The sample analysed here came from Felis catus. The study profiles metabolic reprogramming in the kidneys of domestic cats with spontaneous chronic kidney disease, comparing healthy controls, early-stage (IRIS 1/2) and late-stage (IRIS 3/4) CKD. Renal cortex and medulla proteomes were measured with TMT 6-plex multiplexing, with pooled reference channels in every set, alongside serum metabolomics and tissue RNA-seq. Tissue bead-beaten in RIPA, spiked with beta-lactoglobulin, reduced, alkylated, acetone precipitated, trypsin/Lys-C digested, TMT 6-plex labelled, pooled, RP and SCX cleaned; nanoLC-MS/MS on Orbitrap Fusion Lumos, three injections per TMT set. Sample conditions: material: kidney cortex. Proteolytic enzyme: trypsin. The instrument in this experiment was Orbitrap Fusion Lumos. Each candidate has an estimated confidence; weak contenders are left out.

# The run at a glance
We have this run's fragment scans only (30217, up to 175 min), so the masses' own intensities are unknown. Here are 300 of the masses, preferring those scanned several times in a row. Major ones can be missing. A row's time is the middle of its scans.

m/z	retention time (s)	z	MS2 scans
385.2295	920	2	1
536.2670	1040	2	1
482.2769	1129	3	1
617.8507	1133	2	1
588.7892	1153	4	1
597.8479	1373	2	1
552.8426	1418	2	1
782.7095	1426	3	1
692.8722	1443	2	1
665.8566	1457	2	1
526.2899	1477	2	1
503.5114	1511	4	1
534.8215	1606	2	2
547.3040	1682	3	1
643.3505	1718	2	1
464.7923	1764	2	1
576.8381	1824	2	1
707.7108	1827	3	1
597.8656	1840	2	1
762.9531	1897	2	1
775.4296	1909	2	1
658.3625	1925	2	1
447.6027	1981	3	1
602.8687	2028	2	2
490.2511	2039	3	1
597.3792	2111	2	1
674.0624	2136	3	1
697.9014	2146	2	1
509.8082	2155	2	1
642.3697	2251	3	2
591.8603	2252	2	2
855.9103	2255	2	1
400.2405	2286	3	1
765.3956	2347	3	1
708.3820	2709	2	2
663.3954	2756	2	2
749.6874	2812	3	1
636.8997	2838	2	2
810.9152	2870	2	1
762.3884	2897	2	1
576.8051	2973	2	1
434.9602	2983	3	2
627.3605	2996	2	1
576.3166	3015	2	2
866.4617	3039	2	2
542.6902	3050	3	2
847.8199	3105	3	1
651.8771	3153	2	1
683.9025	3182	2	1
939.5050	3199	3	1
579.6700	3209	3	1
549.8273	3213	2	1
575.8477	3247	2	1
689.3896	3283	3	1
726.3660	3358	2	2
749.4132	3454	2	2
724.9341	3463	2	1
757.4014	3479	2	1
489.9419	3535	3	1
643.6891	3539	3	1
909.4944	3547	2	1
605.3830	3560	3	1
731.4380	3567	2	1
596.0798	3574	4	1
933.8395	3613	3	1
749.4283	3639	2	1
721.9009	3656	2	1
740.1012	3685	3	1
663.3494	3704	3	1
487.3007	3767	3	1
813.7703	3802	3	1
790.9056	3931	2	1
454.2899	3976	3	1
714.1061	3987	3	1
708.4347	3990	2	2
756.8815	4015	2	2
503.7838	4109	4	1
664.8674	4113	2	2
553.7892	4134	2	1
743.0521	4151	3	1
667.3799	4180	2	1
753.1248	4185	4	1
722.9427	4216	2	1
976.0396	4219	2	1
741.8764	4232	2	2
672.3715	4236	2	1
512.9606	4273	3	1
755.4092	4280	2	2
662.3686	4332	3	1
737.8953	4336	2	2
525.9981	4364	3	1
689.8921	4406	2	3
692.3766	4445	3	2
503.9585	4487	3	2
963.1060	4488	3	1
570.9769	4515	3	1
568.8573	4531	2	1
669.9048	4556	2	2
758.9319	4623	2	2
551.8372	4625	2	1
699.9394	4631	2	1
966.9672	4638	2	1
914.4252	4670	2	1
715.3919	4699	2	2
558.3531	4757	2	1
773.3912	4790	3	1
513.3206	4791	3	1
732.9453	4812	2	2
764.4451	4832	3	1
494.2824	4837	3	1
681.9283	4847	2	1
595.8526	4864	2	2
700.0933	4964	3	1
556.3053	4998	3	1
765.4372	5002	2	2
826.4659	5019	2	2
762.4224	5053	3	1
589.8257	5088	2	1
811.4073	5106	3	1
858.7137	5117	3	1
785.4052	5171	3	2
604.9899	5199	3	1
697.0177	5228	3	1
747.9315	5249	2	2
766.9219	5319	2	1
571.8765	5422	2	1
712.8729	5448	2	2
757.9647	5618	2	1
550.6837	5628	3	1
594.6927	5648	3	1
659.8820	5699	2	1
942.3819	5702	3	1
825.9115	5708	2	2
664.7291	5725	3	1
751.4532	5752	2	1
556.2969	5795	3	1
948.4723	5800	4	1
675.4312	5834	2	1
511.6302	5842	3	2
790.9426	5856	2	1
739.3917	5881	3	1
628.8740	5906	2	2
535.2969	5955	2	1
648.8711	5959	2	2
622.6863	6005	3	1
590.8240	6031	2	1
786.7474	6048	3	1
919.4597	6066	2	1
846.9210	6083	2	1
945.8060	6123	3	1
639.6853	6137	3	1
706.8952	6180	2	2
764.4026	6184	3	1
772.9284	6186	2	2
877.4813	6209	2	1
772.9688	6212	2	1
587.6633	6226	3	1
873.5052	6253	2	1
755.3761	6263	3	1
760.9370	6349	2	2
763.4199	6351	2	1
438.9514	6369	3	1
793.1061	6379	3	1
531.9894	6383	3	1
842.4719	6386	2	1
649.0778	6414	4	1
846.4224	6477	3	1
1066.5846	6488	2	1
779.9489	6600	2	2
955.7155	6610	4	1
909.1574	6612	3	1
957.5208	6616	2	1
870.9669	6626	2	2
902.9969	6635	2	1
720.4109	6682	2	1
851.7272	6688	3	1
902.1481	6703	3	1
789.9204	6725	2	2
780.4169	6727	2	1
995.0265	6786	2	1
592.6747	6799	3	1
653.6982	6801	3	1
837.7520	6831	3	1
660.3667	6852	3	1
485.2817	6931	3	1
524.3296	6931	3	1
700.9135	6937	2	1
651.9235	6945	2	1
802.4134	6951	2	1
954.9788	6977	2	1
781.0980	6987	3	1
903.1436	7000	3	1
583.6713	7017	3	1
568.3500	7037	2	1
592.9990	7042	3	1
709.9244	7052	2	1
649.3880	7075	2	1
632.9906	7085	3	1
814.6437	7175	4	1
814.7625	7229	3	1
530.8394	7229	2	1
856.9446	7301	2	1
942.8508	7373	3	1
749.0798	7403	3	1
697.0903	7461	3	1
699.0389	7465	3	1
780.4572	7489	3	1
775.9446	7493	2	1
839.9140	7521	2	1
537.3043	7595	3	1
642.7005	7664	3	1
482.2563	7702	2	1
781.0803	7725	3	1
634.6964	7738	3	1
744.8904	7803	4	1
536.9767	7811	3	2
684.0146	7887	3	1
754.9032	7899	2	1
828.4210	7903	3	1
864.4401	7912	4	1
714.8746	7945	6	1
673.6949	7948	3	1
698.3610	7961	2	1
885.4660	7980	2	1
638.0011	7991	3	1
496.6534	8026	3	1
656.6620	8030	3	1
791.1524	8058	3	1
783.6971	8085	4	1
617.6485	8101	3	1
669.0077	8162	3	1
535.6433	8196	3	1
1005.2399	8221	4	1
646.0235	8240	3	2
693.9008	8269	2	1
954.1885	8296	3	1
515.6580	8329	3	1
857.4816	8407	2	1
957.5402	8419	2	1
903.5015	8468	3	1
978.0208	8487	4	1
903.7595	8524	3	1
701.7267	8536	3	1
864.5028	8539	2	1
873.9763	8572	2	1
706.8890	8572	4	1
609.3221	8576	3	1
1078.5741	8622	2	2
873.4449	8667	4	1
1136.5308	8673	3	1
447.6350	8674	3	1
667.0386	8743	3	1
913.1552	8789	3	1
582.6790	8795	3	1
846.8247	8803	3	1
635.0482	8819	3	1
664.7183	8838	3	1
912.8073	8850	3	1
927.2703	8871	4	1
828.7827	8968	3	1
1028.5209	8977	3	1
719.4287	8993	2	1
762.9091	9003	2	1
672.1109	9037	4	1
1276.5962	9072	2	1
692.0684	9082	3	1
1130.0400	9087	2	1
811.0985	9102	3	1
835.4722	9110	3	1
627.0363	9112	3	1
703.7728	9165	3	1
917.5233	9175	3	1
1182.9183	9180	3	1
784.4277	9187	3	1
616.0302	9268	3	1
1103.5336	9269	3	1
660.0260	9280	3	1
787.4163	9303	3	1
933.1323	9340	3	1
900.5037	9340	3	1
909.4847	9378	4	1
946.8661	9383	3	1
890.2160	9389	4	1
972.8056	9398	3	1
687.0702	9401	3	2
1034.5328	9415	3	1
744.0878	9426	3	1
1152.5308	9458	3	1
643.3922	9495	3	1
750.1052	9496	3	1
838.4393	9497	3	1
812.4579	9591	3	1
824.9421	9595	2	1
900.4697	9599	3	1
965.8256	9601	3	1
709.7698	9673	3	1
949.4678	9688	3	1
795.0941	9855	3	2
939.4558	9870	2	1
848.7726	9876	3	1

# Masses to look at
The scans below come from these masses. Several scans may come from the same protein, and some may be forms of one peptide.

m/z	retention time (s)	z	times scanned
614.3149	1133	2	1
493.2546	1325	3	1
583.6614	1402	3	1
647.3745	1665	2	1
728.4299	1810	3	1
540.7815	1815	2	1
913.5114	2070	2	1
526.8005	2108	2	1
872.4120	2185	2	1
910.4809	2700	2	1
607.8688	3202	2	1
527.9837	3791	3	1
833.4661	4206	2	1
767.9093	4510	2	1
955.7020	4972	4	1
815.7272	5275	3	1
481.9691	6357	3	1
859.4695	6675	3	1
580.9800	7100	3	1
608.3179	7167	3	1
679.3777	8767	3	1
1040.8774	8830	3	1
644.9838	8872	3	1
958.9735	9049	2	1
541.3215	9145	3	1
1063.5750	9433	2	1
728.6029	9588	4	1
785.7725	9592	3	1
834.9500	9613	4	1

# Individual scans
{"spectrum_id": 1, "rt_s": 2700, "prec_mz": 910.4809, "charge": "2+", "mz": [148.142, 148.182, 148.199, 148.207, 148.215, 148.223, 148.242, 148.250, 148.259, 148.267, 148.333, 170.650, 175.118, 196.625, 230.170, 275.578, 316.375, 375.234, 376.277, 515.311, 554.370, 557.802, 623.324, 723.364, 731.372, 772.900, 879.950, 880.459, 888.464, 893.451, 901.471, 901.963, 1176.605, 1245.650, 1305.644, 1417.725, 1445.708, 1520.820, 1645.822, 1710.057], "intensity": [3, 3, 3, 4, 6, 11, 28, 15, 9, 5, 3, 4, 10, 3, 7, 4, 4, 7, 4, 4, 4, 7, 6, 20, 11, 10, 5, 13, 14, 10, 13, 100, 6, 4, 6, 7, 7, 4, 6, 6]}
Candidates, best first:
- (+229.16)-ERETLQQMAEVTR (confidence 0.99)
Peak identities: y1 at 175.118, tag ion at 230.170, y3 at 375.234, b2 at 515.311, b7(2+) at 557.802, b8(2+) at 623.324, b10(2+) at 723.364, y12(2+) at 731.372, b11(2+) at 772.900, p-H2O(2+) at 901.471, p-NH3(2+) at 901.963, y10 at 1176.605, b8 at 1245.650, y11 at 1305.644, a10 at 1417.725, b10 at 1445.708, b12 at 1645.822

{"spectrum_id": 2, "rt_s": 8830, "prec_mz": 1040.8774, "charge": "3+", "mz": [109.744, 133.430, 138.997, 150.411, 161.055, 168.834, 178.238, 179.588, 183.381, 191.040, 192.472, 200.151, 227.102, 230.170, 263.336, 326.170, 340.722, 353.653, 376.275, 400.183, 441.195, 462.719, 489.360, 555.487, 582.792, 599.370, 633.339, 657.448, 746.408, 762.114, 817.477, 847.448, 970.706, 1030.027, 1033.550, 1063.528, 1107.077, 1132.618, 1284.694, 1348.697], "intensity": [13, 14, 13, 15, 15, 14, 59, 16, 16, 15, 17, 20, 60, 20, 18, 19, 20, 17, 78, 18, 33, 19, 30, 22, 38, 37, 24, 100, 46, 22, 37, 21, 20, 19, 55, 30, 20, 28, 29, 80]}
Candidates, best first:
- (+229.16)-AQGIM(+15.99)TTDTLAPEVDSLVSEC(+57.02)PALK(+229.16) (confidence 0.90)
Peak identities: internal PE at 227.102, tag ion at 230.170, internal PEV at 326.170, y1 at 376.275, internal PEVD at 441.195, y2 at 489.360, b4 at 599.370, y4 at 657.448, b5 at 746.408, y5 at 817.477, b6 at 847.448, y7 at 1033.550, b8 at 1063.528, y8 at 1132.618, b11-CH4SO at 1284.694, b11 at 1348.697

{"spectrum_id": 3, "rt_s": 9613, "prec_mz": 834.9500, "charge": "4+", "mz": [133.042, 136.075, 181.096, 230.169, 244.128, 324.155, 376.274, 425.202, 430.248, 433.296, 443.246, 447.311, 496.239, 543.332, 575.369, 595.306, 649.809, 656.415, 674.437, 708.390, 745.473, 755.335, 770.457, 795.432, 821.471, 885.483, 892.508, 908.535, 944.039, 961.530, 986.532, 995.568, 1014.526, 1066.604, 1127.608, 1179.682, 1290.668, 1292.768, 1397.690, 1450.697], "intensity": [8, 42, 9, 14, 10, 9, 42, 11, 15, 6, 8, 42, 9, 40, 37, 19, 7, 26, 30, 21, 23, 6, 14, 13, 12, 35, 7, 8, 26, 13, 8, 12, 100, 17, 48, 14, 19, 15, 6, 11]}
Candidates, best first:
- (+229.16)-EAILNDEIYC(+57.02)PPETAVLLASYAVQAK(+229.16) (confidence 0.99)
Peak identities: imm C(cam) at 133.042, imm Y at 136.075, tag ion at 230.169, internal PPE at 324.155, y1 at 376.274, internal PPET at 425.202, b2 at 430.248, y2 at 447.311, internal PPETA at 496.239, b3 at 543.332, y3 at 575.369, internal PPETAV at 595.306, b4 at 656.415, y4 at 674.437, y5 at 745.473, b5 at 770.457, b6 at 885.483, y6 at 908.535, y16(2+) at 944.039, a7 at 986.532, y7 at 995.568, b7 at 1014.526, y8 at 1066.604, b8 at 1127.608, y9 at 1179.682, b9 at 1290.668, y10 at 1292.768, b10 at 1450.697

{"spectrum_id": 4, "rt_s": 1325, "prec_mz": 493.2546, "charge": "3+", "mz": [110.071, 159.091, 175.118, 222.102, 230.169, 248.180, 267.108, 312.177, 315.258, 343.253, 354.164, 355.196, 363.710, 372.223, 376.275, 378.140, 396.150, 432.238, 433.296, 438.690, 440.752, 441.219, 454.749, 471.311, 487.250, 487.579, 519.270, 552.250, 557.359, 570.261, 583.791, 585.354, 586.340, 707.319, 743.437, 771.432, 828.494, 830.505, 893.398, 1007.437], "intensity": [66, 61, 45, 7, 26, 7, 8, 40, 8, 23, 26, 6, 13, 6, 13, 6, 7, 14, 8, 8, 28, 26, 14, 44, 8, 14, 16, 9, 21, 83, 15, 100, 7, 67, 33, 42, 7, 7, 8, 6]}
Candidates, best first:
- (+229.16)-IQNWHEEHR (confidence 0.99)
Peak identities: imm H at 110.071, imm W at 159.091, y1 at 175.118, tag ion at 230.169, internal HE at 267.108, y2 at 312.177, a1 at 315.258, b1 at 343.253, y5(2+) at 354.164, internal HEE-H2O at 378.140, internal HEE at 396.150, y6-NH3(2+) at 438.690, y3 at 441.219, b5(2+) at 454.749, b2 at 471.311, p-H2O(3+) at 487.250, p-NH3(3+) at 487.579, b6(2+) at 519.270, y4-H2O at 552.250, a3 at 557.359, y4 at 570.261, b7(2+) at 583.791, b3 at 585.354, y5 at 707.319, a4 at 743.437, b4 at 771.432, y6 at 893.398, y7 at 1007.437

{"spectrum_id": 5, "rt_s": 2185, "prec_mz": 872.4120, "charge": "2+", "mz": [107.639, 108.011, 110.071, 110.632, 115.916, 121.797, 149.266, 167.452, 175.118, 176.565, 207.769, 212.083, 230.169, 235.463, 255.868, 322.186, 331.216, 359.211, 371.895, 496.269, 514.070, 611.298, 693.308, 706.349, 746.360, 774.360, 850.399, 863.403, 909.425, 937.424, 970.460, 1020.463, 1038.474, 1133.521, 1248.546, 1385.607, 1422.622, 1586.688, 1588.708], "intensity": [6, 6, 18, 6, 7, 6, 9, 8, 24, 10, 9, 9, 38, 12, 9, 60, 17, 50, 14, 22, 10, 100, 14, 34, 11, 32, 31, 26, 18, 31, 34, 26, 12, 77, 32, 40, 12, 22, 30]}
Candidates, best first:
- (+229.16)-EHDYYTPTGEFR (confidence 0.99)
Peak identities: imm H at 110.071, y1 at 175.118, tag ion at 230.169, y2 at 322.186, a1 at 331.216, b1 at 359.211, b2 at 496.269, b3 at 611.298, y11(2+) at 693.308, y6 at 706.349, a4 at 746.360, b4 at 774.360, p-H2O(2+) at 863.403, a5 at 909.425, b5 at 937.424, y8 at 970.460, b6-H2O at 1020.463, b6 at 1038.474, y9 at 1133.521, y10 at 1248.546, y11 at 1385.607, b10 at 1422.622

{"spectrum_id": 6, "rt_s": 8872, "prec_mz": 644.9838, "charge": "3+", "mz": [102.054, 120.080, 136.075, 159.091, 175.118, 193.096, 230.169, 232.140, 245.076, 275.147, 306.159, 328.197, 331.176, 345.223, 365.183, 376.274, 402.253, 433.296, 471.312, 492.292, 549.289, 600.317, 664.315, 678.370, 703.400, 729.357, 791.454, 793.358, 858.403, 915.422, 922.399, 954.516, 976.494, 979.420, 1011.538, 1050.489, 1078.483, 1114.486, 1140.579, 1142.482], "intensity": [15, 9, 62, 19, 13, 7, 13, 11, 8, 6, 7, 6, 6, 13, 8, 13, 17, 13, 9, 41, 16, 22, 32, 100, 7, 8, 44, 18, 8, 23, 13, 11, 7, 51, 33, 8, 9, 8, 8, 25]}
Candidates, best first:
- (+229.16)-ATM(+15.99)DEEGYIWFLGR (confidence 0.99)
Peak identities: imm E at 102.054, imm F at 120.080, imm Y at 136.075, imm W at 159.091, y1 at 175.118, tag ion at 230.169, y2 at 232.140, internal DE at 245.076, y3-NH3 at 328.197, y5-NH3(2+) at 331.176, y3 at 345.223, b2 at 402.253, y4 at 492.292, b3 at 549.289, b4-CH4SO at 600.317, b4 at 664.315, y5 at 678.370, b5-CH4SO at 729.357, y6 at 791.454, b5 at 793.358, b6-CH4SO at 858.403, b7-CH4SO at 915.422, b6 at 922.399, y7 at 954.516, b7 at 979.420, y8 at 1011.538, b8-CH4SO at 1078.483, a8 at 1114.486, y9 at 1140.579, b8 at 1142.482

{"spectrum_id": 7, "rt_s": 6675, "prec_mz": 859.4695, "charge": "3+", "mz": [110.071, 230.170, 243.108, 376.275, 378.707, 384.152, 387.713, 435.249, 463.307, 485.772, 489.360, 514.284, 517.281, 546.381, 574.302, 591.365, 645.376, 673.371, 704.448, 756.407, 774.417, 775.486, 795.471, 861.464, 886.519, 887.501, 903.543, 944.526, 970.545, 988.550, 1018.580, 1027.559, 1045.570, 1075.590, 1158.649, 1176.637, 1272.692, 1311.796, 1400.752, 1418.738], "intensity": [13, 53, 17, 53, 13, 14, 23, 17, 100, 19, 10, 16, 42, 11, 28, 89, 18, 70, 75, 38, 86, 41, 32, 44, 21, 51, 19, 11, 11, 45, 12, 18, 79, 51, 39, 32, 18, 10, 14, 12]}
Candidates, best first:
- (+229.16)-ATDGVTLTGINQTGDQALQSK(+229.16) (confidence 0.99)
Peak identities: tag ion at 230.170, internal NQ at 243.108, y1 at 376.275, y2 at 463.307, b3 at 517.281, b4 at 574.302, y3 at 591.365, a5 at 645.376, b5 at 673.371, y4 at 704.448, b6-H2O at 756.407, b6 at 774.417, y5 at 775.486, y6-NH3 at 886.519, b7 at 887.501, y6 at 903.543, b8-H2O at 970.545, b8 at 988.550, y7 at 1018.580, b9-H2O at 1027.559, b9 at 1045.570, y8 at 1075.590, b10 at 1158.649, y9 at 1176.637, b11 at 1272.692, b12 at 1400.752, y11 at 1418.738

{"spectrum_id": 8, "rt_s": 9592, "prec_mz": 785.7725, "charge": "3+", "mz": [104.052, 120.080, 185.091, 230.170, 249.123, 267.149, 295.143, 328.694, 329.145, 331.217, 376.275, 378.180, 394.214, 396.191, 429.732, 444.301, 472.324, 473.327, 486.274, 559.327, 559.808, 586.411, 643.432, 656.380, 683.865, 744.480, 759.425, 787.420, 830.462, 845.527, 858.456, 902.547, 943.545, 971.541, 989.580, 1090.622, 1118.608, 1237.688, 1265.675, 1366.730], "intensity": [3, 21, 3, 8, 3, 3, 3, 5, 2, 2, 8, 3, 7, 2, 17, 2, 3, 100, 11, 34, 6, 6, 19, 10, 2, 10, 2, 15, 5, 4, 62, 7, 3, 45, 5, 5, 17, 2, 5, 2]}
Candidates, best first:
- (+229.16)-TLDPMAIFFTSGTTGLPK(+229.16) (confidence 0.99)
Peak identities: imm M at 104.052, imm F at 120.080, tag ion at 230.170, internal FT at 249.123, internal FF-CO at 267.149, internal FF at 295.143, b1 at 331.217, y1 at 376.275, internal FFT-H2O at 378.180, internal FFT at 396.191, b2 at 444.301, y2 at 473.327, b3 at 559.327, y3 at 586.411, y4 at 643.432, b4 at 656.380, y5 at 744.480, a5 at 759.425, b5 at 787.420, a6 at 830.462, y6 at 845.527, b6 at 858.456, y7 at 902.547, a7 at 943.545, b7 at 971.541, y8 at 989.580, y9 at 1090.622, b8 at 1118.608, y10 at 1237.688, b9 at 1265.675, b10 at 1366.730

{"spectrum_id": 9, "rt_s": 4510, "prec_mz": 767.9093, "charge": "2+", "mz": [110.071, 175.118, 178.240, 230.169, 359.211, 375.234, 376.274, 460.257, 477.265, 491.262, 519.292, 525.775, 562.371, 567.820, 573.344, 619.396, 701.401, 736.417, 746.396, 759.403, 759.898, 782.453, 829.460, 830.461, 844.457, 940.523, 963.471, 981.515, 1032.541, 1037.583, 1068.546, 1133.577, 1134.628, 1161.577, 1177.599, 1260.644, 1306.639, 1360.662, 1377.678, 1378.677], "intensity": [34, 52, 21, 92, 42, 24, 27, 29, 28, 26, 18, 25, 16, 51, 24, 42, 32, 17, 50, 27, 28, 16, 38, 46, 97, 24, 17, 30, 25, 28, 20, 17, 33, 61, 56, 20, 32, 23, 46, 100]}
Candidates, best first:
- (+229.16)-ETLQQMAEVTR (confidence 0.99)
Peak identities: y1 at 175.118, tag ion at 230.169, b1 at 359.211, y3 at 375.234, b2 at 460.257, b3 at 573.344, b4 at 701.401, b5 at 829.460

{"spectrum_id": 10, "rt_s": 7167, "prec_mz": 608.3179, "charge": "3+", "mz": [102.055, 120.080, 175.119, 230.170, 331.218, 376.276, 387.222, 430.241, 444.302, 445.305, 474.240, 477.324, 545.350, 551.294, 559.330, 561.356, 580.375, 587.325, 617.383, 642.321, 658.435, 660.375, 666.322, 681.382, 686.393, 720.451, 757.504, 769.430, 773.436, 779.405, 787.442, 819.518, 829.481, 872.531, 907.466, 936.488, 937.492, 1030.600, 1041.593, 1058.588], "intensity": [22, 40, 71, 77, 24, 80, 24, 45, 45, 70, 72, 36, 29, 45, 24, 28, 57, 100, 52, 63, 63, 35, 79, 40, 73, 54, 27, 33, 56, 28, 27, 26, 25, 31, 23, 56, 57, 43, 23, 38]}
Candidates, best first:
- (+229.16)-EDIVTEQIDFSAAR (confidence 0.99)
Peak identities: imm E at 102.055, imm F at 120.080, y1 at 175.119, tag ion at 230.170, a1 at 331.218, b2 at 474.240, y5 at 551.294, a3 at 559.330, b3 at 587.325, y6 at 666.322, b4 at 686.393, b5-H2O at 769.430, y7 at 779.405, b5 at 787.442, y8 at 907.466
Likely also present: (+229.16)-TLTIVDTGIGM(+15.99)TK(+229.16), charge 3, m/z 608.69; its peaks: y1 at 376.276, b2 at 444.302, y2 at 477.324, b3 at 545.350, b4 at 658.435, y4 at 681.382, b5 at 757.504, b6 at 872.531, b8 at 1030.600

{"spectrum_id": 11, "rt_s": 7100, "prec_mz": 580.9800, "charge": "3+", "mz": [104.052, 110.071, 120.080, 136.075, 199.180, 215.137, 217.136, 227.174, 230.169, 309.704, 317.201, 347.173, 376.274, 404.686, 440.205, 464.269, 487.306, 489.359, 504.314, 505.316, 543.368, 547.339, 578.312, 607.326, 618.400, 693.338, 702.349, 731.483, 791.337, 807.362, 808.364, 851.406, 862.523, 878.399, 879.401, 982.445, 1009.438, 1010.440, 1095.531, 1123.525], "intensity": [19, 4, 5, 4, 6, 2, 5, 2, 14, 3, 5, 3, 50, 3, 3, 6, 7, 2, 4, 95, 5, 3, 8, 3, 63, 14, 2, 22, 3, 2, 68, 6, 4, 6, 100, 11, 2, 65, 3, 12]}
Candidates, best first:
- (+229.16)-SFNDDAMLIEK(+229.16) (confidence 0.99)
Peak identities: imm M at 104.052, imm F at 120.080, internal LI-CO at 199.180, internal LI at 227.174, tag ion at 230.169, y3(2+) at 309.704, b1 at 317.201, y1 at 376.274, b2 at 464.269, y2-H2O at 487.306, y2 at 505.316, b3 at 578.312, y3 at 618.400, b4 at 693.338, y4 at 731.483, b5-NH3 at 791.337, b5 at 808.364, a6 at 851.406, y5 at 862.523, b6 at 879.401, a7 at 982.445, b7 at 1010.440, a8 at 1095.531, b8 at 1123.525

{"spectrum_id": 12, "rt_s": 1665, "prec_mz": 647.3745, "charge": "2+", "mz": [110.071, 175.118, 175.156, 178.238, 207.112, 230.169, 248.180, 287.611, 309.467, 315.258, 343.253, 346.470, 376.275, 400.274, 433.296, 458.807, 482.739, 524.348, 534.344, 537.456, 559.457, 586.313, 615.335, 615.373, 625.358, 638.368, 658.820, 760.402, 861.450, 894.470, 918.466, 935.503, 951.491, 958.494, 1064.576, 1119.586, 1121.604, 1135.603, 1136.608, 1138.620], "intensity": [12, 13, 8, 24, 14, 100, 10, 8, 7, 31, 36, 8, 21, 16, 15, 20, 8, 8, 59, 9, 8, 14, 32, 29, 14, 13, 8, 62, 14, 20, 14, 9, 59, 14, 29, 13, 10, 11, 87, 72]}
Candidates, best first:
- (+229.16)-IGGSTDTGK(+229.16) (confidence 0.99)
Peak identities: tag ion at 230.169, a1 at 315.258, b1 at 343.253, y1 at 376.275, b2 at 400.274, y2 at 433.296, y3 at 534.344, p-H2O(2+) at 638.368, b6 at 760.402, b7 at 861.450, y7 at 894.470, b8 at 918.466, y8 at 951.491

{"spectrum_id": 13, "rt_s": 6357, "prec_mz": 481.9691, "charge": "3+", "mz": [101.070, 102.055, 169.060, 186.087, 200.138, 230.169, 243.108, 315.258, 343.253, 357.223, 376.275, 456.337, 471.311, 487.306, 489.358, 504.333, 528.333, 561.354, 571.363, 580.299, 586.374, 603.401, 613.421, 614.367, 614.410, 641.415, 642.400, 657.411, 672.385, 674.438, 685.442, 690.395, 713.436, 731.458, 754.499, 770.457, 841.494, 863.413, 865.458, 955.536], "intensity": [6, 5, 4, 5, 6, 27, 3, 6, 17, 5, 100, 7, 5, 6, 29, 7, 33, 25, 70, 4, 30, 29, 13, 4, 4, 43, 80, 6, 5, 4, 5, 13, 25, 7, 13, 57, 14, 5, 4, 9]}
Candidates, best first:
- (+229.16)-LLDAAGANLK(+229.16) (confidence 0.99)
Peak identities: internal AN at 186.087, tag ion at 230.169, internal GAN at 243.108, a1 at 315.258, b1 at 343.253, y1 at 376.275, b2 at 456.337, y2 at 489.358, b3 at 571.363, y3-NH3 at 586.374, y3 at 603.401, b4 at 642.400, y4-NH3 at 657.411, y4 at 674.438, a5 at 685.442, b5 at 713.436, y5 at 731.458, b6 at 770.457, b7 at 841.494, b8 at 955.536

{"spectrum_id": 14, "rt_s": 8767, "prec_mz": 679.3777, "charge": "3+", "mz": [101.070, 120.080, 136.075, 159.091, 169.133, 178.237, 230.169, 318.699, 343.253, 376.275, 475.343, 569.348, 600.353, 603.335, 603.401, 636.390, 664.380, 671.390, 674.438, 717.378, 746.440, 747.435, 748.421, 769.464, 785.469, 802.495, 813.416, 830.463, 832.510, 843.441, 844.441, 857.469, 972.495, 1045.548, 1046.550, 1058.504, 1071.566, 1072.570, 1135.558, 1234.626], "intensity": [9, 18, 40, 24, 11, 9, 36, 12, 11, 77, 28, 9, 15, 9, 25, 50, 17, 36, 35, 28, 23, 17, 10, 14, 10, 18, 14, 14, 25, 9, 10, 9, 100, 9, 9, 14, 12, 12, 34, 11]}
Candidates, best first:
- (+229.16)-LQEAWDYVQAQVK(+229.16) (confidence 0.99)
Peak identities: imm Q at 101.070, imm Y at 136.075, imm W at 159.091, tag ion at 230.169, b1 at 343.253, y1 at 376.275, y2 at 475.343, b3 at 600.353, y3 at 603.401, b4 at 671.390, y4 at 674.438, y5-NH3 at 785.469, y5 at 802.495, b5 at 857.469, b6 at 972.495, b7 at 1135.558, b8 at 1234.626
Likely also present: (+229.16)-ELMNLTGTIPVPYK(+229.16), charge 3, m/z 678.73; its peaks: b3 at 603.335, y3 at 636.390, b4 at 717.378, b5 at 830.463, y5 at 832.510

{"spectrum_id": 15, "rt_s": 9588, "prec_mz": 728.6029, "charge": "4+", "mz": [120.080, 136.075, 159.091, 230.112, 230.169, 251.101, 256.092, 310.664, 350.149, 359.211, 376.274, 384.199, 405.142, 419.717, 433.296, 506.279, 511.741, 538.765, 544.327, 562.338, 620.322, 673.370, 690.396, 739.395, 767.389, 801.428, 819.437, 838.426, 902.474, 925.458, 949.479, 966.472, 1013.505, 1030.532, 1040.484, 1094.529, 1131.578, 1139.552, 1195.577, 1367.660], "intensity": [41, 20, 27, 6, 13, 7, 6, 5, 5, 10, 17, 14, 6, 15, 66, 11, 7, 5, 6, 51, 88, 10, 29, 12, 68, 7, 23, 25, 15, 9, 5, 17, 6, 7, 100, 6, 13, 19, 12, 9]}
Candidates, best first:
- (+229.16)-EFNFASDVLDYWTQM(+15.99)EQEGK(+229.16) (confidence 0.99)
Peak identities: imm F at 120.080, imm Y at 136.075, imm W at 159.091, internal TQ at 230.112, tag ion at 230.169, internal YW at 350.149, b1 at 359.211, y1 at 376.274, internal QM(+15.99)E at 405.142, y2 at 433.296, b2 at 506.279, y7-H2O(2+) at 538.765, y3-H2O at 544.327, y3 at 562.338, b3 at 620.322, y4-NH3 at 673.370, y4 at 690.396, a4 at 739.395, b4 at 767.389, y5-H2O at 801.428, y5 at 819.437, b5 at 838.426, y6-CH4SO at 902.474, b6 at 925.458, y6 at 966.472, y7-CH4SO at 1030.532, b7 at 1040.484, y7 at 1094.529, y8-CH4SO at 1131.578, b8 at 1139.552, y8 at 1195.577, b10 at 1367.660

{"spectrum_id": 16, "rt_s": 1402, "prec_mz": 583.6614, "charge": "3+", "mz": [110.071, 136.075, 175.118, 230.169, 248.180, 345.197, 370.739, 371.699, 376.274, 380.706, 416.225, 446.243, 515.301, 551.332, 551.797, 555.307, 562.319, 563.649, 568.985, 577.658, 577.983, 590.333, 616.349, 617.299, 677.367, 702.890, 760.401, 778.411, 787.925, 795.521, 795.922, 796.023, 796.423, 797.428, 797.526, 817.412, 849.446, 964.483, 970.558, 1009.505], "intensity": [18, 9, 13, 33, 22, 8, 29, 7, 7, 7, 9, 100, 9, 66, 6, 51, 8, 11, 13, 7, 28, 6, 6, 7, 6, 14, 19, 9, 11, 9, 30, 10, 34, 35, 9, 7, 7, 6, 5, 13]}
Candidates, best first: no reliable match

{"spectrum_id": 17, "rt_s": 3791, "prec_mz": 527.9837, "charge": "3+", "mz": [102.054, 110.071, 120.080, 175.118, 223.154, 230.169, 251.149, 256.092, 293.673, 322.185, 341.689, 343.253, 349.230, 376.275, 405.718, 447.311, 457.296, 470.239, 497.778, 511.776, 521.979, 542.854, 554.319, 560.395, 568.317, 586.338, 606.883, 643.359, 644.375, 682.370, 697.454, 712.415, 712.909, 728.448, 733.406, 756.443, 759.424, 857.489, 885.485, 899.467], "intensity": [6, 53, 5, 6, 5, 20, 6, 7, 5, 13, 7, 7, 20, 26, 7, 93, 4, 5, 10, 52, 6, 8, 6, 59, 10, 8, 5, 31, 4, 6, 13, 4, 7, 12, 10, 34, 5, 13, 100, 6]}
Candidates, best first:
- (+229.16)-INEGLEHLAK(+229.16) (confidence 0.99)
Peak identities: imm E at 102.054, imm H at 110.071, internal HL-CO at 223.154, tag ion at 230.169, internal HL at 251.149, internal HLA at 322.185, b1 at 343.253, y4(2+) at 349.230, y1 at 376.275, y2 at 447.311, b2 at 457.296, b7(2+) at 511.776, p-H2O(3+) at 521.979, y8-H2O(2+) at 554.319, y3 at 560.395, b8(2+) at 568.317, b3 at 586.338, b4 at 643.359, y4 at 697.454, a5 at 728.448, b5 at 756.443, a6 at 857.489, b6 at 885.485

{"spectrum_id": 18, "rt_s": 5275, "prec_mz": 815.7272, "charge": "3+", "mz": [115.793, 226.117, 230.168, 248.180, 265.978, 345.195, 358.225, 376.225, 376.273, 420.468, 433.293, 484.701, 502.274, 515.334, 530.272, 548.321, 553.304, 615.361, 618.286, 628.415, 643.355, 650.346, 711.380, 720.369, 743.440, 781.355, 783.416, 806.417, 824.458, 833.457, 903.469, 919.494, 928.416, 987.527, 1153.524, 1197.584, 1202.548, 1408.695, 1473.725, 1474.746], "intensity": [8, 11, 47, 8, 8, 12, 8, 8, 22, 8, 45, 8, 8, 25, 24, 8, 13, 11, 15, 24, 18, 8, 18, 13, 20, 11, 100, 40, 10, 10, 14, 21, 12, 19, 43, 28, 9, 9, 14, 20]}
Candidates, best first:
- (+229.16)-SVVIDC(+57.02)SSSQPQFYNAGSNR (confidence 0.90)
Peak identities: tag ion at 230.168, b3 at 515.334, y6 at 618.286, b4 at 628.415, b5 at 743.440, y7 at 781.355, b6 at 903.469, y8 at 928.416, y10 at 1153.524

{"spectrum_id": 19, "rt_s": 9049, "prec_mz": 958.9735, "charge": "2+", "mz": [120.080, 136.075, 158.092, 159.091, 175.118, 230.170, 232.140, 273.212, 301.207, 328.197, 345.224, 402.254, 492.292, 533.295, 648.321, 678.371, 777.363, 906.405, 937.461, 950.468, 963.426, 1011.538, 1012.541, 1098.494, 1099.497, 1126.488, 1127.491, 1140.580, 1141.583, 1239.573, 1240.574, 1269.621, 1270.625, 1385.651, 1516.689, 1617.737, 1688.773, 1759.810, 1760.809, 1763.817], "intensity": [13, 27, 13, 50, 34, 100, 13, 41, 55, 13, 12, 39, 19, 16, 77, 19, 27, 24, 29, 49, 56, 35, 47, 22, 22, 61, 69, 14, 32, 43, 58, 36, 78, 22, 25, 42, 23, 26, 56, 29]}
Relative to scan 6, the neutral mass is about 16.00 Da lighter. Recurring here: that scan's b2, y1, y2, y3, y4, y5, y8 and y9. Moved by the same mass: that scan's b3 to 533.295, b4 to 648.321, b5 to 777.363, b6 to 906.405, b7 to 963.426.
Candidates, best first:
- (+229.16)-ATMDEEGYIWFLGR (confidence 0.99)
Peak identities: imm F at 120.080, imm Y at 136.075, y1-NH3 at 158.092, imm W at 159.091, y1 at 175.118, tag ion at 230.170, y2 at 232.140, a1 at 273.212, b1 at 301.207, y3-NH3 at 328.197, y3 at 345.224, b2 at 402.254, y4 at 492.292, b3 at 533.295, b4 at 648.321, y5 at 678.371, b5 at 777.363, b6 at 906.405, b7 at 963.426, y8 at 1011.538, a8 at 1098.494, a8 iso1 at 1099.497, b8 at 1126.488, b8 iso1 at 1127.491, y9 at 1140.580, b9 at 1239.573, b9 iso1 at 1240.574, y10 at 1269.621

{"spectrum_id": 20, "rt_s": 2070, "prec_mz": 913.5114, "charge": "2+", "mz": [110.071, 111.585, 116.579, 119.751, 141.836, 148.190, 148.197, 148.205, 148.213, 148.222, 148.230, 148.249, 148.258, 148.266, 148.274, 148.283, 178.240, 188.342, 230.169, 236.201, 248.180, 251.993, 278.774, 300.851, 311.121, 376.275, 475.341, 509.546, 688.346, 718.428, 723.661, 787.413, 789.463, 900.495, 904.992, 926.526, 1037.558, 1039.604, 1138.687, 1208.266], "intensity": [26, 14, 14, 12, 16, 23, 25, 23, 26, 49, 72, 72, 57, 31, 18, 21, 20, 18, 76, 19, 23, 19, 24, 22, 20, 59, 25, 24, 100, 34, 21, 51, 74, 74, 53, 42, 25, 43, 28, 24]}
Candidates, best first:
- (+229.16)-TQNDVLHAENVK(+229.16) (confidence 0.99)
Peak identities: imm H at 110.071, tag ion at 230.169, y1 at 376.275, y2 at 475.341, b4 at 688.346, y4 at 718.428, b5 at 787.413, y5 at 789.463, b6 at 900.495, p-NH3(2+) at 904.992, y6 at 926.526, b7 at 1037.558, y7 at 1039.604, y8 at 1138.687

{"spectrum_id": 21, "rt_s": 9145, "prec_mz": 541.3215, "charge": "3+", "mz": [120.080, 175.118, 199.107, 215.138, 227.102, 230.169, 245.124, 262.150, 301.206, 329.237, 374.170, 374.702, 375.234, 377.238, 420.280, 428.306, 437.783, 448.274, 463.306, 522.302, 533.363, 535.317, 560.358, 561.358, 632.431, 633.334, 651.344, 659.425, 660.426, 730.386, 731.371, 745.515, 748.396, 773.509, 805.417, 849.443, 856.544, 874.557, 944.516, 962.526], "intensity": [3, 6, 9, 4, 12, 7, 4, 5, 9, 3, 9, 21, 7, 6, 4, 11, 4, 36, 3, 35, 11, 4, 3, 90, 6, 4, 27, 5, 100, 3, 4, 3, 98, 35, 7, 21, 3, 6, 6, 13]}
Candidates, best first:
- (+229.16)-AFIVLTPEFLSR (confidence 0.99)
Peak identities: imm F at 120.080, y1 at 175.118, internal TP at 199.107, internal LT at 215.138, internal PE at 227.102, tag ion at 230.169, y2-NH3 at 245.124, y2 at 262.150, b1 at 301.206, internal PEF at 374.170, y6(2+) at 374.702, y3 at 375.234, a2 at 420.280, b2 at 448.274, y4 at 522.302, a3 at 533.363, p-H2O(3+) at 535.317, b3 at 561.358, a4 at 632.431, y5-H2O at 633.334, y5 at 651.344, b4 at 660.426, y6-H2O at 730.386, y6-NH3 at 731.371, a5 at 745.515, y6 at 748.396, b5 at 773.509, y7 at 849.443, b6-H2O at 856.544, b6 at 874.557, y8-H2O at 944.516, y8 at 962.526

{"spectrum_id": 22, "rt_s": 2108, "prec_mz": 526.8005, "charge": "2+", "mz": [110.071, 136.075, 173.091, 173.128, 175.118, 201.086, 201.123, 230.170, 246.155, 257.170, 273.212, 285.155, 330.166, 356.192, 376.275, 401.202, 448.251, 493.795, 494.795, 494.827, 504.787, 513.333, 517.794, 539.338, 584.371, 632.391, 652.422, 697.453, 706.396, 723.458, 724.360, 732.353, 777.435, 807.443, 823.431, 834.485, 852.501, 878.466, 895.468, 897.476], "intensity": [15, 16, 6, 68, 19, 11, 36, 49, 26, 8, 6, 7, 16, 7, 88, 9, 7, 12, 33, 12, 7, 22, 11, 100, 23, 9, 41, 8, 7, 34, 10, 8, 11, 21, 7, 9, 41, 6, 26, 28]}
Candidates, best first: not identified

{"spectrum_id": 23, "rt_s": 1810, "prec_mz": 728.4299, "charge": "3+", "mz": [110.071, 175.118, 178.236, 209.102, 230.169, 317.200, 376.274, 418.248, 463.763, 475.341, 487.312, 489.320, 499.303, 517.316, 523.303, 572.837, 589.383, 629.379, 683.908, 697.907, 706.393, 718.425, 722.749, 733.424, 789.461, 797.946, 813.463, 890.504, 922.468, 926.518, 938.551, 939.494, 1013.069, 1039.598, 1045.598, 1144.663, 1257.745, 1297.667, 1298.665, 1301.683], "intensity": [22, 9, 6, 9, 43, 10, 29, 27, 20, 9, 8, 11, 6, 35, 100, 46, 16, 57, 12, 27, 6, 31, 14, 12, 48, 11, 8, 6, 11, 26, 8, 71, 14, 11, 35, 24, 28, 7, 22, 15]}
Relative to scan 20, this peptide measures about 357.26 Da heavier. Recurring here: scan 20's y1, y2, y4, y5, y6 and y7. Moved by the same mass: scan 20's b4 to 1045.598 (b5 here), b5 to 1144.663 (b6 here), b6 to 1257.745 (b7 here).
Candidates, best first:
- (+229.16)-K(+229.16)TQNDVLHAENVK(+229.16) (confidence 0.99)
Peak identities: imm H at 110.071, internal HA at 209.102, tag ion at 230.169, y1 at 376.274, y6(2+) at 463.763, y2 at 475.341, b5(2+) at 523.303, b6(2+) at 572.837, y3 at 589.383, b7(2+) at 629.379, b8(2+) at 697.907, y4 at 718.425, p-NH3(3+) at 722.749, b9(2+) at 733.424, y5 at 789.461, b10(2+) at 797.946, y6 at 926.518, y7 at 1039.598, b5 at 1045.598, b6 at 1144.663, b7 at 1257.745

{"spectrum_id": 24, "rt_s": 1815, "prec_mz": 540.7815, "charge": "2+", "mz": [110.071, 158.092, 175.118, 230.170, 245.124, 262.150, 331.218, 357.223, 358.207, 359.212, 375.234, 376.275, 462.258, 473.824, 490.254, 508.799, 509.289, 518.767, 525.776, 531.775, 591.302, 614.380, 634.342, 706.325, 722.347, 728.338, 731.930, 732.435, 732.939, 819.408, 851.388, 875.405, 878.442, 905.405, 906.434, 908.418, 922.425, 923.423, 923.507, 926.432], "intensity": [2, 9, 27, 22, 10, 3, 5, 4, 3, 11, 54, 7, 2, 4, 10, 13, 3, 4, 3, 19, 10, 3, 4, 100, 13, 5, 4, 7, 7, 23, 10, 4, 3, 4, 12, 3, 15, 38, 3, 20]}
Candidates, best first:
- (+229.16)-EMTDLSR (confidence 0.99)
Peak identities: y1-NH3 at 158.092, y1 at 175.118, tag ion at 230.170, y2-NH3 at 245.124, y2 at 262.150, a1 at 331.218, y3-H2O at 357.223, y3-NH3 at 358.207, b1 at 359.212, y3 at 375.234, a2 at 462.258, b2 at 490.254, p-H2O(2+) at 531.775, b3 at 591.302, b4 at 706.325, y6 at 722.347, b5 at 819.408, a6 at 878.442, b6 at 906.434

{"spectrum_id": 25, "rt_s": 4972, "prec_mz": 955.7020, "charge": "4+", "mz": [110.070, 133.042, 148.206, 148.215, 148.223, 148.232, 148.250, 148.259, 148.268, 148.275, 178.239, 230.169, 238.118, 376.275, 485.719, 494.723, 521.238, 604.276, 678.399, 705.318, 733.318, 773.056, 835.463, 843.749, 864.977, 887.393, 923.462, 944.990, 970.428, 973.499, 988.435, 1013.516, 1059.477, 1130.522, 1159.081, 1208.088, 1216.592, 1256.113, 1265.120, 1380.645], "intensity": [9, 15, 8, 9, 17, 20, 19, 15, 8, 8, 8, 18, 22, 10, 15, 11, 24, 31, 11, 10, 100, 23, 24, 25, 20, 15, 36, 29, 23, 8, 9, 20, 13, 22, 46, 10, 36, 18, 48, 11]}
Candidates, best first:
- (+229.16)-DGSDEPGTAAC(+57.02)PN(+0.98)GSFHC(+57.02)TNTGYK(+229.16)PLYISSR via the M+1 peak (confidence 0.90)
Peak identities: imm H at 110.070, imm C(cam) at 133.042, tag ion at 230.169, b4 at 604.276, y9(2+) at 678.399, b5 at 733.318, y18(3+) at 773.056, y7 at 835.463, y20(3+) at 843.749, y13(2+) at 864.977, b7 at 887.393, y14(2+) at 944.990, b8-H2O at 970.428, b8 at 988.435, y15(2+) at 1013.516, b9 at 1059.477, b10 at 1130.522, y18(2+) at 1159.081, y19-NH3(2+) at 1208.088, y19(2+) at 1216.592, y20-H2O(2+) at 1256.113, y20(2+) at 1265.120, y22(2+) at 1380.645

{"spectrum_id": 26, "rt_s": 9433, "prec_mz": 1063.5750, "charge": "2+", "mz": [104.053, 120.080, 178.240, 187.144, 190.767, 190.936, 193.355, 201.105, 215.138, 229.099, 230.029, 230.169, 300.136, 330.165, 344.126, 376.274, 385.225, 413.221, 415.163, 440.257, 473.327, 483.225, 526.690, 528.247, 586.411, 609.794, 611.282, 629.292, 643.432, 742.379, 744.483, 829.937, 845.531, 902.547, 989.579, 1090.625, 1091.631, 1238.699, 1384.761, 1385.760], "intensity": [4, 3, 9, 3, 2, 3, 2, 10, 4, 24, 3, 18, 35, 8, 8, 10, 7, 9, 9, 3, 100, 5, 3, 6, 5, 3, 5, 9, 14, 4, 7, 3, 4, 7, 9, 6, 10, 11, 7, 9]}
Relative to scan 8, this peptide measures about 229.16 Da lighter. Shared peaks include scan 8's y2, y3, y4, y5, y6, y7, y8 and y9. Shifted by that mass: that scan's b2 to 215.138, b3 to 330.165, b6 to 629.292, b7 to 742.379.
Candidates, best first:
- TLDPMAIFFTSGTTGLPK(+229.16) (confidence 0.99)
Peak identities: imm M at 104.053, imm F at 120.080, a2 at 187.144, internal PM-CO at 201.105, b2 at 215.138, internal PM at 229.099, tag ion at 230.169, internal PMA at 300.136, b3 at 330.165, internal DPM at 344.126, y1 at 376.274, internal PMAI at 413.221, internal DPMA at 415.163, y2 at 473.327, internal FFTS at 483.225, y3 at 586.411, b6-H2O at 611.282, b6 at 629.292, y4 at 643.432, b7 at 742.379, y5 at 744.483, y6 at 845.531, y7 at 902.547, y8 at 989.579, y9 at 1090.625, y11 at 1384.761, y11 iso1 at 1385.760

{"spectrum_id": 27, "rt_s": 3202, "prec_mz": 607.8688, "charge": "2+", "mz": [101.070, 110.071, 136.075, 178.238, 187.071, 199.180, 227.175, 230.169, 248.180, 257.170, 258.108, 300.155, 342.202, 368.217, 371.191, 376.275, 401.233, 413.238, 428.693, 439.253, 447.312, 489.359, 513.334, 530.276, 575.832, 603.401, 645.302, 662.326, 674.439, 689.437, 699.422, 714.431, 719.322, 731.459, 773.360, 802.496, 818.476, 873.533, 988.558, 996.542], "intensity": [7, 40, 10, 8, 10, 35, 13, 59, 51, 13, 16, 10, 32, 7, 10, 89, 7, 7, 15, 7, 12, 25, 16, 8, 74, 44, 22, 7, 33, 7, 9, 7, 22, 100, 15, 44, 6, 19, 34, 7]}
Relative to scan 13, the neutral mass is about 229.16 Da lighter. Shared peaks include scan 13's y1, y2, y3, y4 and y5. Moved by the same mass: that scan's b2 to 227.175, b3 to 342.202, b4 to 413.238.
Candidates, best first:
- LLDAAGANLK(+229.16) (confidence 0.99)
Peak identities: internal DA at 187.071, a2 at 199.180, b2 at 227.175, tag ion at 230.169, internal DAA at 258.108, internal LDA at 300.155, b3 at 342.202, internal LDAA at 371.191, y1 at 376.275, b4 at 413.238, y2 at 489.359, y3 at 603.401, y4 at 674.439, y5-NH3 at 714.431, y5 at 731.459, y6 at 802.496, y7 at 873.533, y8 at 988.558

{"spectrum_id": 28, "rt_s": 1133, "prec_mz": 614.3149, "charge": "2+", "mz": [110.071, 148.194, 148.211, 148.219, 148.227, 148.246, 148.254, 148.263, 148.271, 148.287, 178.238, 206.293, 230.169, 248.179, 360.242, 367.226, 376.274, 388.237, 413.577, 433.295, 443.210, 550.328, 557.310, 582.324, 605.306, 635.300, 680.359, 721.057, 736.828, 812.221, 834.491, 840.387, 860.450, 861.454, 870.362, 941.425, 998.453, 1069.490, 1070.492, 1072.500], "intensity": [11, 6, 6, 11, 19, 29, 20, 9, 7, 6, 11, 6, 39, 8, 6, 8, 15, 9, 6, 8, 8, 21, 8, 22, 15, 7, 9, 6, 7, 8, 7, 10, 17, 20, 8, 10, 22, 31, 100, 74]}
Candidates, best first:
- (+229.16)-GTC(+57.02)SC(+57.02)GK(+229.16) (confidence 0.90)
Peak identities: tag ion at 230.169, a2 at 360.242, y1 at 376.274, b2 at 388.237, y2 at 433.295, p-H2O(2+) at 605.306, b4 at 635.300, y4 at 680.359, y5 at 840.387

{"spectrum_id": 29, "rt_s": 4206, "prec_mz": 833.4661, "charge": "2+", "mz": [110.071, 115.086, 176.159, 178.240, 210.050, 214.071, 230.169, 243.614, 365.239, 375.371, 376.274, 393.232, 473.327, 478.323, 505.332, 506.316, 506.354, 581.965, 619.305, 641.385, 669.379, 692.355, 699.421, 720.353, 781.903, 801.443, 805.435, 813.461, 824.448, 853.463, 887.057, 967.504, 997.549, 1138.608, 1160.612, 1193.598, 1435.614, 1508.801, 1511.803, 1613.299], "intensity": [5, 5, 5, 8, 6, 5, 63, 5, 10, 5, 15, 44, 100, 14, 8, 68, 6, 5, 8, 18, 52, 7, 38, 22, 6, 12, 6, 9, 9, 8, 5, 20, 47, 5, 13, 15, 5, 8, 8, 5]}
Candidates, best first:
- (+229.16)-YLYPSNPEPK(+229.16) (confidence 0.99)
Peak identities: tag ion at 230.169, a1 at 365.239, y1 at 376.274, b1 at 393.232, y2 at 473.327, a2 at 478.323, b2 at 506.316, a3 at 641.385, b3 at 669.379, y4 at 699.421, y5 at 813.461, b5 at 853.463, b6 at 967.504, y7 at 997.549, y8 at 1160.612, b8 at 1193.598

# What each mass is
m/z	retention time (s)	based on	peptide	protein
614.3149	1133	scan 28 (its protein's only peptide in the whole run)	(+229.16)-GTC(+57.02)SC(+57.02)GK(+229.16)	ITGB2 (rests on one peptide)
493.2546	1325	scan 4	(+229.16)-IQNWHEEHR	RDX
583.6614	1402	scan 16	unlabelled	-
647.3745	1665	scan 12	(+229.16)-IGGSTDTGK(+229.16)	STT3A
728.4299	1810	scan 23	(+229.16)-K(+229.16)TQNDVLHAENVK(+229.16)	RDX
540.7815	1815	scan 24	(+229.16)-EMTDLSR	ACSM1
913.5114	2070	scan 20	(+229.16)-TQNDVLHAENVK(+229.16)	RDX
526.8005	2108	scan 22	unlabelled	-
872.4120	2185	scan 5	(+229.16)-EHDYYTPTGEFR	STT3A
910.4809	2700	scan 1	(+229.16)-ERETLQQMAEVTR	PRKCSH
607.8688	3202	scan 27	LLDAAGANLK(+229.16)	GRHPR
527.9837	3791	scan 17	(+229.16)-INEGLEHLAK(+229.16)	NAPG
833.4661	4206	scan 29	(+229.16)-YLYPSNPEPK(+229.16)	MT-ATP8
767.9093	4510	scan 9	(+229.16)-ETLQQMAEVTR	PRKCSH
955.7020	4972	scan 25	(+229.16)-DGSDEPGTAAC(+57.02)PN(+0.98)GSFHC(+57.02)TNTGYK(+229.16)PLYISSR via the M+1 peak	PRKCSH
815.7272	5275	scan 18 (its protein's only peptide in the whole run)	(+229.16)-SVVIDC(+57.02)SSSQPQFYNAGSNR	C17orf75 (rests on one peptide)
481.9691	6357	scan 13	(+229.16)-LLDAAGANLK(+229.16)	GRHPR
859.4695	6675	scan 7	(+229.16)-ATDGVTLTGINQTGDQALQSK(+229.16)	PACSIN2
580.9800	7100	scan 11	(+229.16)-SFNDDAMLIEK(+229.16)	MCCC1
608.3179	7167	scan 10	(+229.16)-EDIVTEQIDFSAAR	PALM2AKAP2
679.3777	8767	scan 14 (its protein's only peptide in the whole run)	(+229.16)-LQEAWDYVQAQVK(+229.16)	CD82 (rests on one peptide)
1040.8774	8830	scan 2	(+229.16)-AQGIM(+15.99)TTDTLAPEVDSLVSEC(+57.02)PALK(+229.16)	ACSM1
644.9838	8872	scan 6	(+229.16)-ATM(+15.99)DEEGYIWFLGR	ACSM1
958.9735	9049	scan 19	(+229.16)-ATMDEEGYIWFLGR	ACSM1
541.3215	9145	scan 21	(+229.16)-AFIVLTPEFLSR	ACSM1
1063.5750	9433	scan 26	TLDPMAIFFTSGTTGLPK(+229.16)	ACSM1
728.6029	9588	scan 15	(+229.16)-EFNFASDVLDYWTQM(+15.99)EQEGK(+229.16)	ACSM1
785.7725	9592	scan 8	(+229.16)-TLDPMAIFFTSGTTGLPK(+229.16)	ACSM1
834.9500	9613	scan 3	(+229.16)-EAILNDEIYC(+57.02)PPETAVLLASYAVQAK(+229.16)	RDX

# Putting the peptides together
- Scans 1, 9 and 25: 3 peptides of Glucosidase 2 subunit beta (PRKCSH, A0ABI7ZR54). These scans cover residues 59-89 and 122-134 of its 562 residues.
- Scans 2, 6, 8, 15, 19, 21, 24 and 26: 6 peptides of medium-chain acyl-CoA ligase (ACSM1, A0ABI7Z394). These scans cover residues 48-67, 90-96, 159-183, 217-234, 454-467 and 513-524 of its 577 residues.
- Scans 3, 4, 20 and 23: 4 peptides of FERM domain-containing protein (RDX, A0ABI7XKC6). These scans cover residues 108-133, 172-180 and 544-556 of its 604 residues.
- Scans 5 and 12: 2 peptides of Dolichyl-diphosphooligosaccharide--protein glycosyltransferase subunit STT3A (STT3A, A0ABI7XW83). These scans cover residues 602-610 and 614-625 of its 705 residues.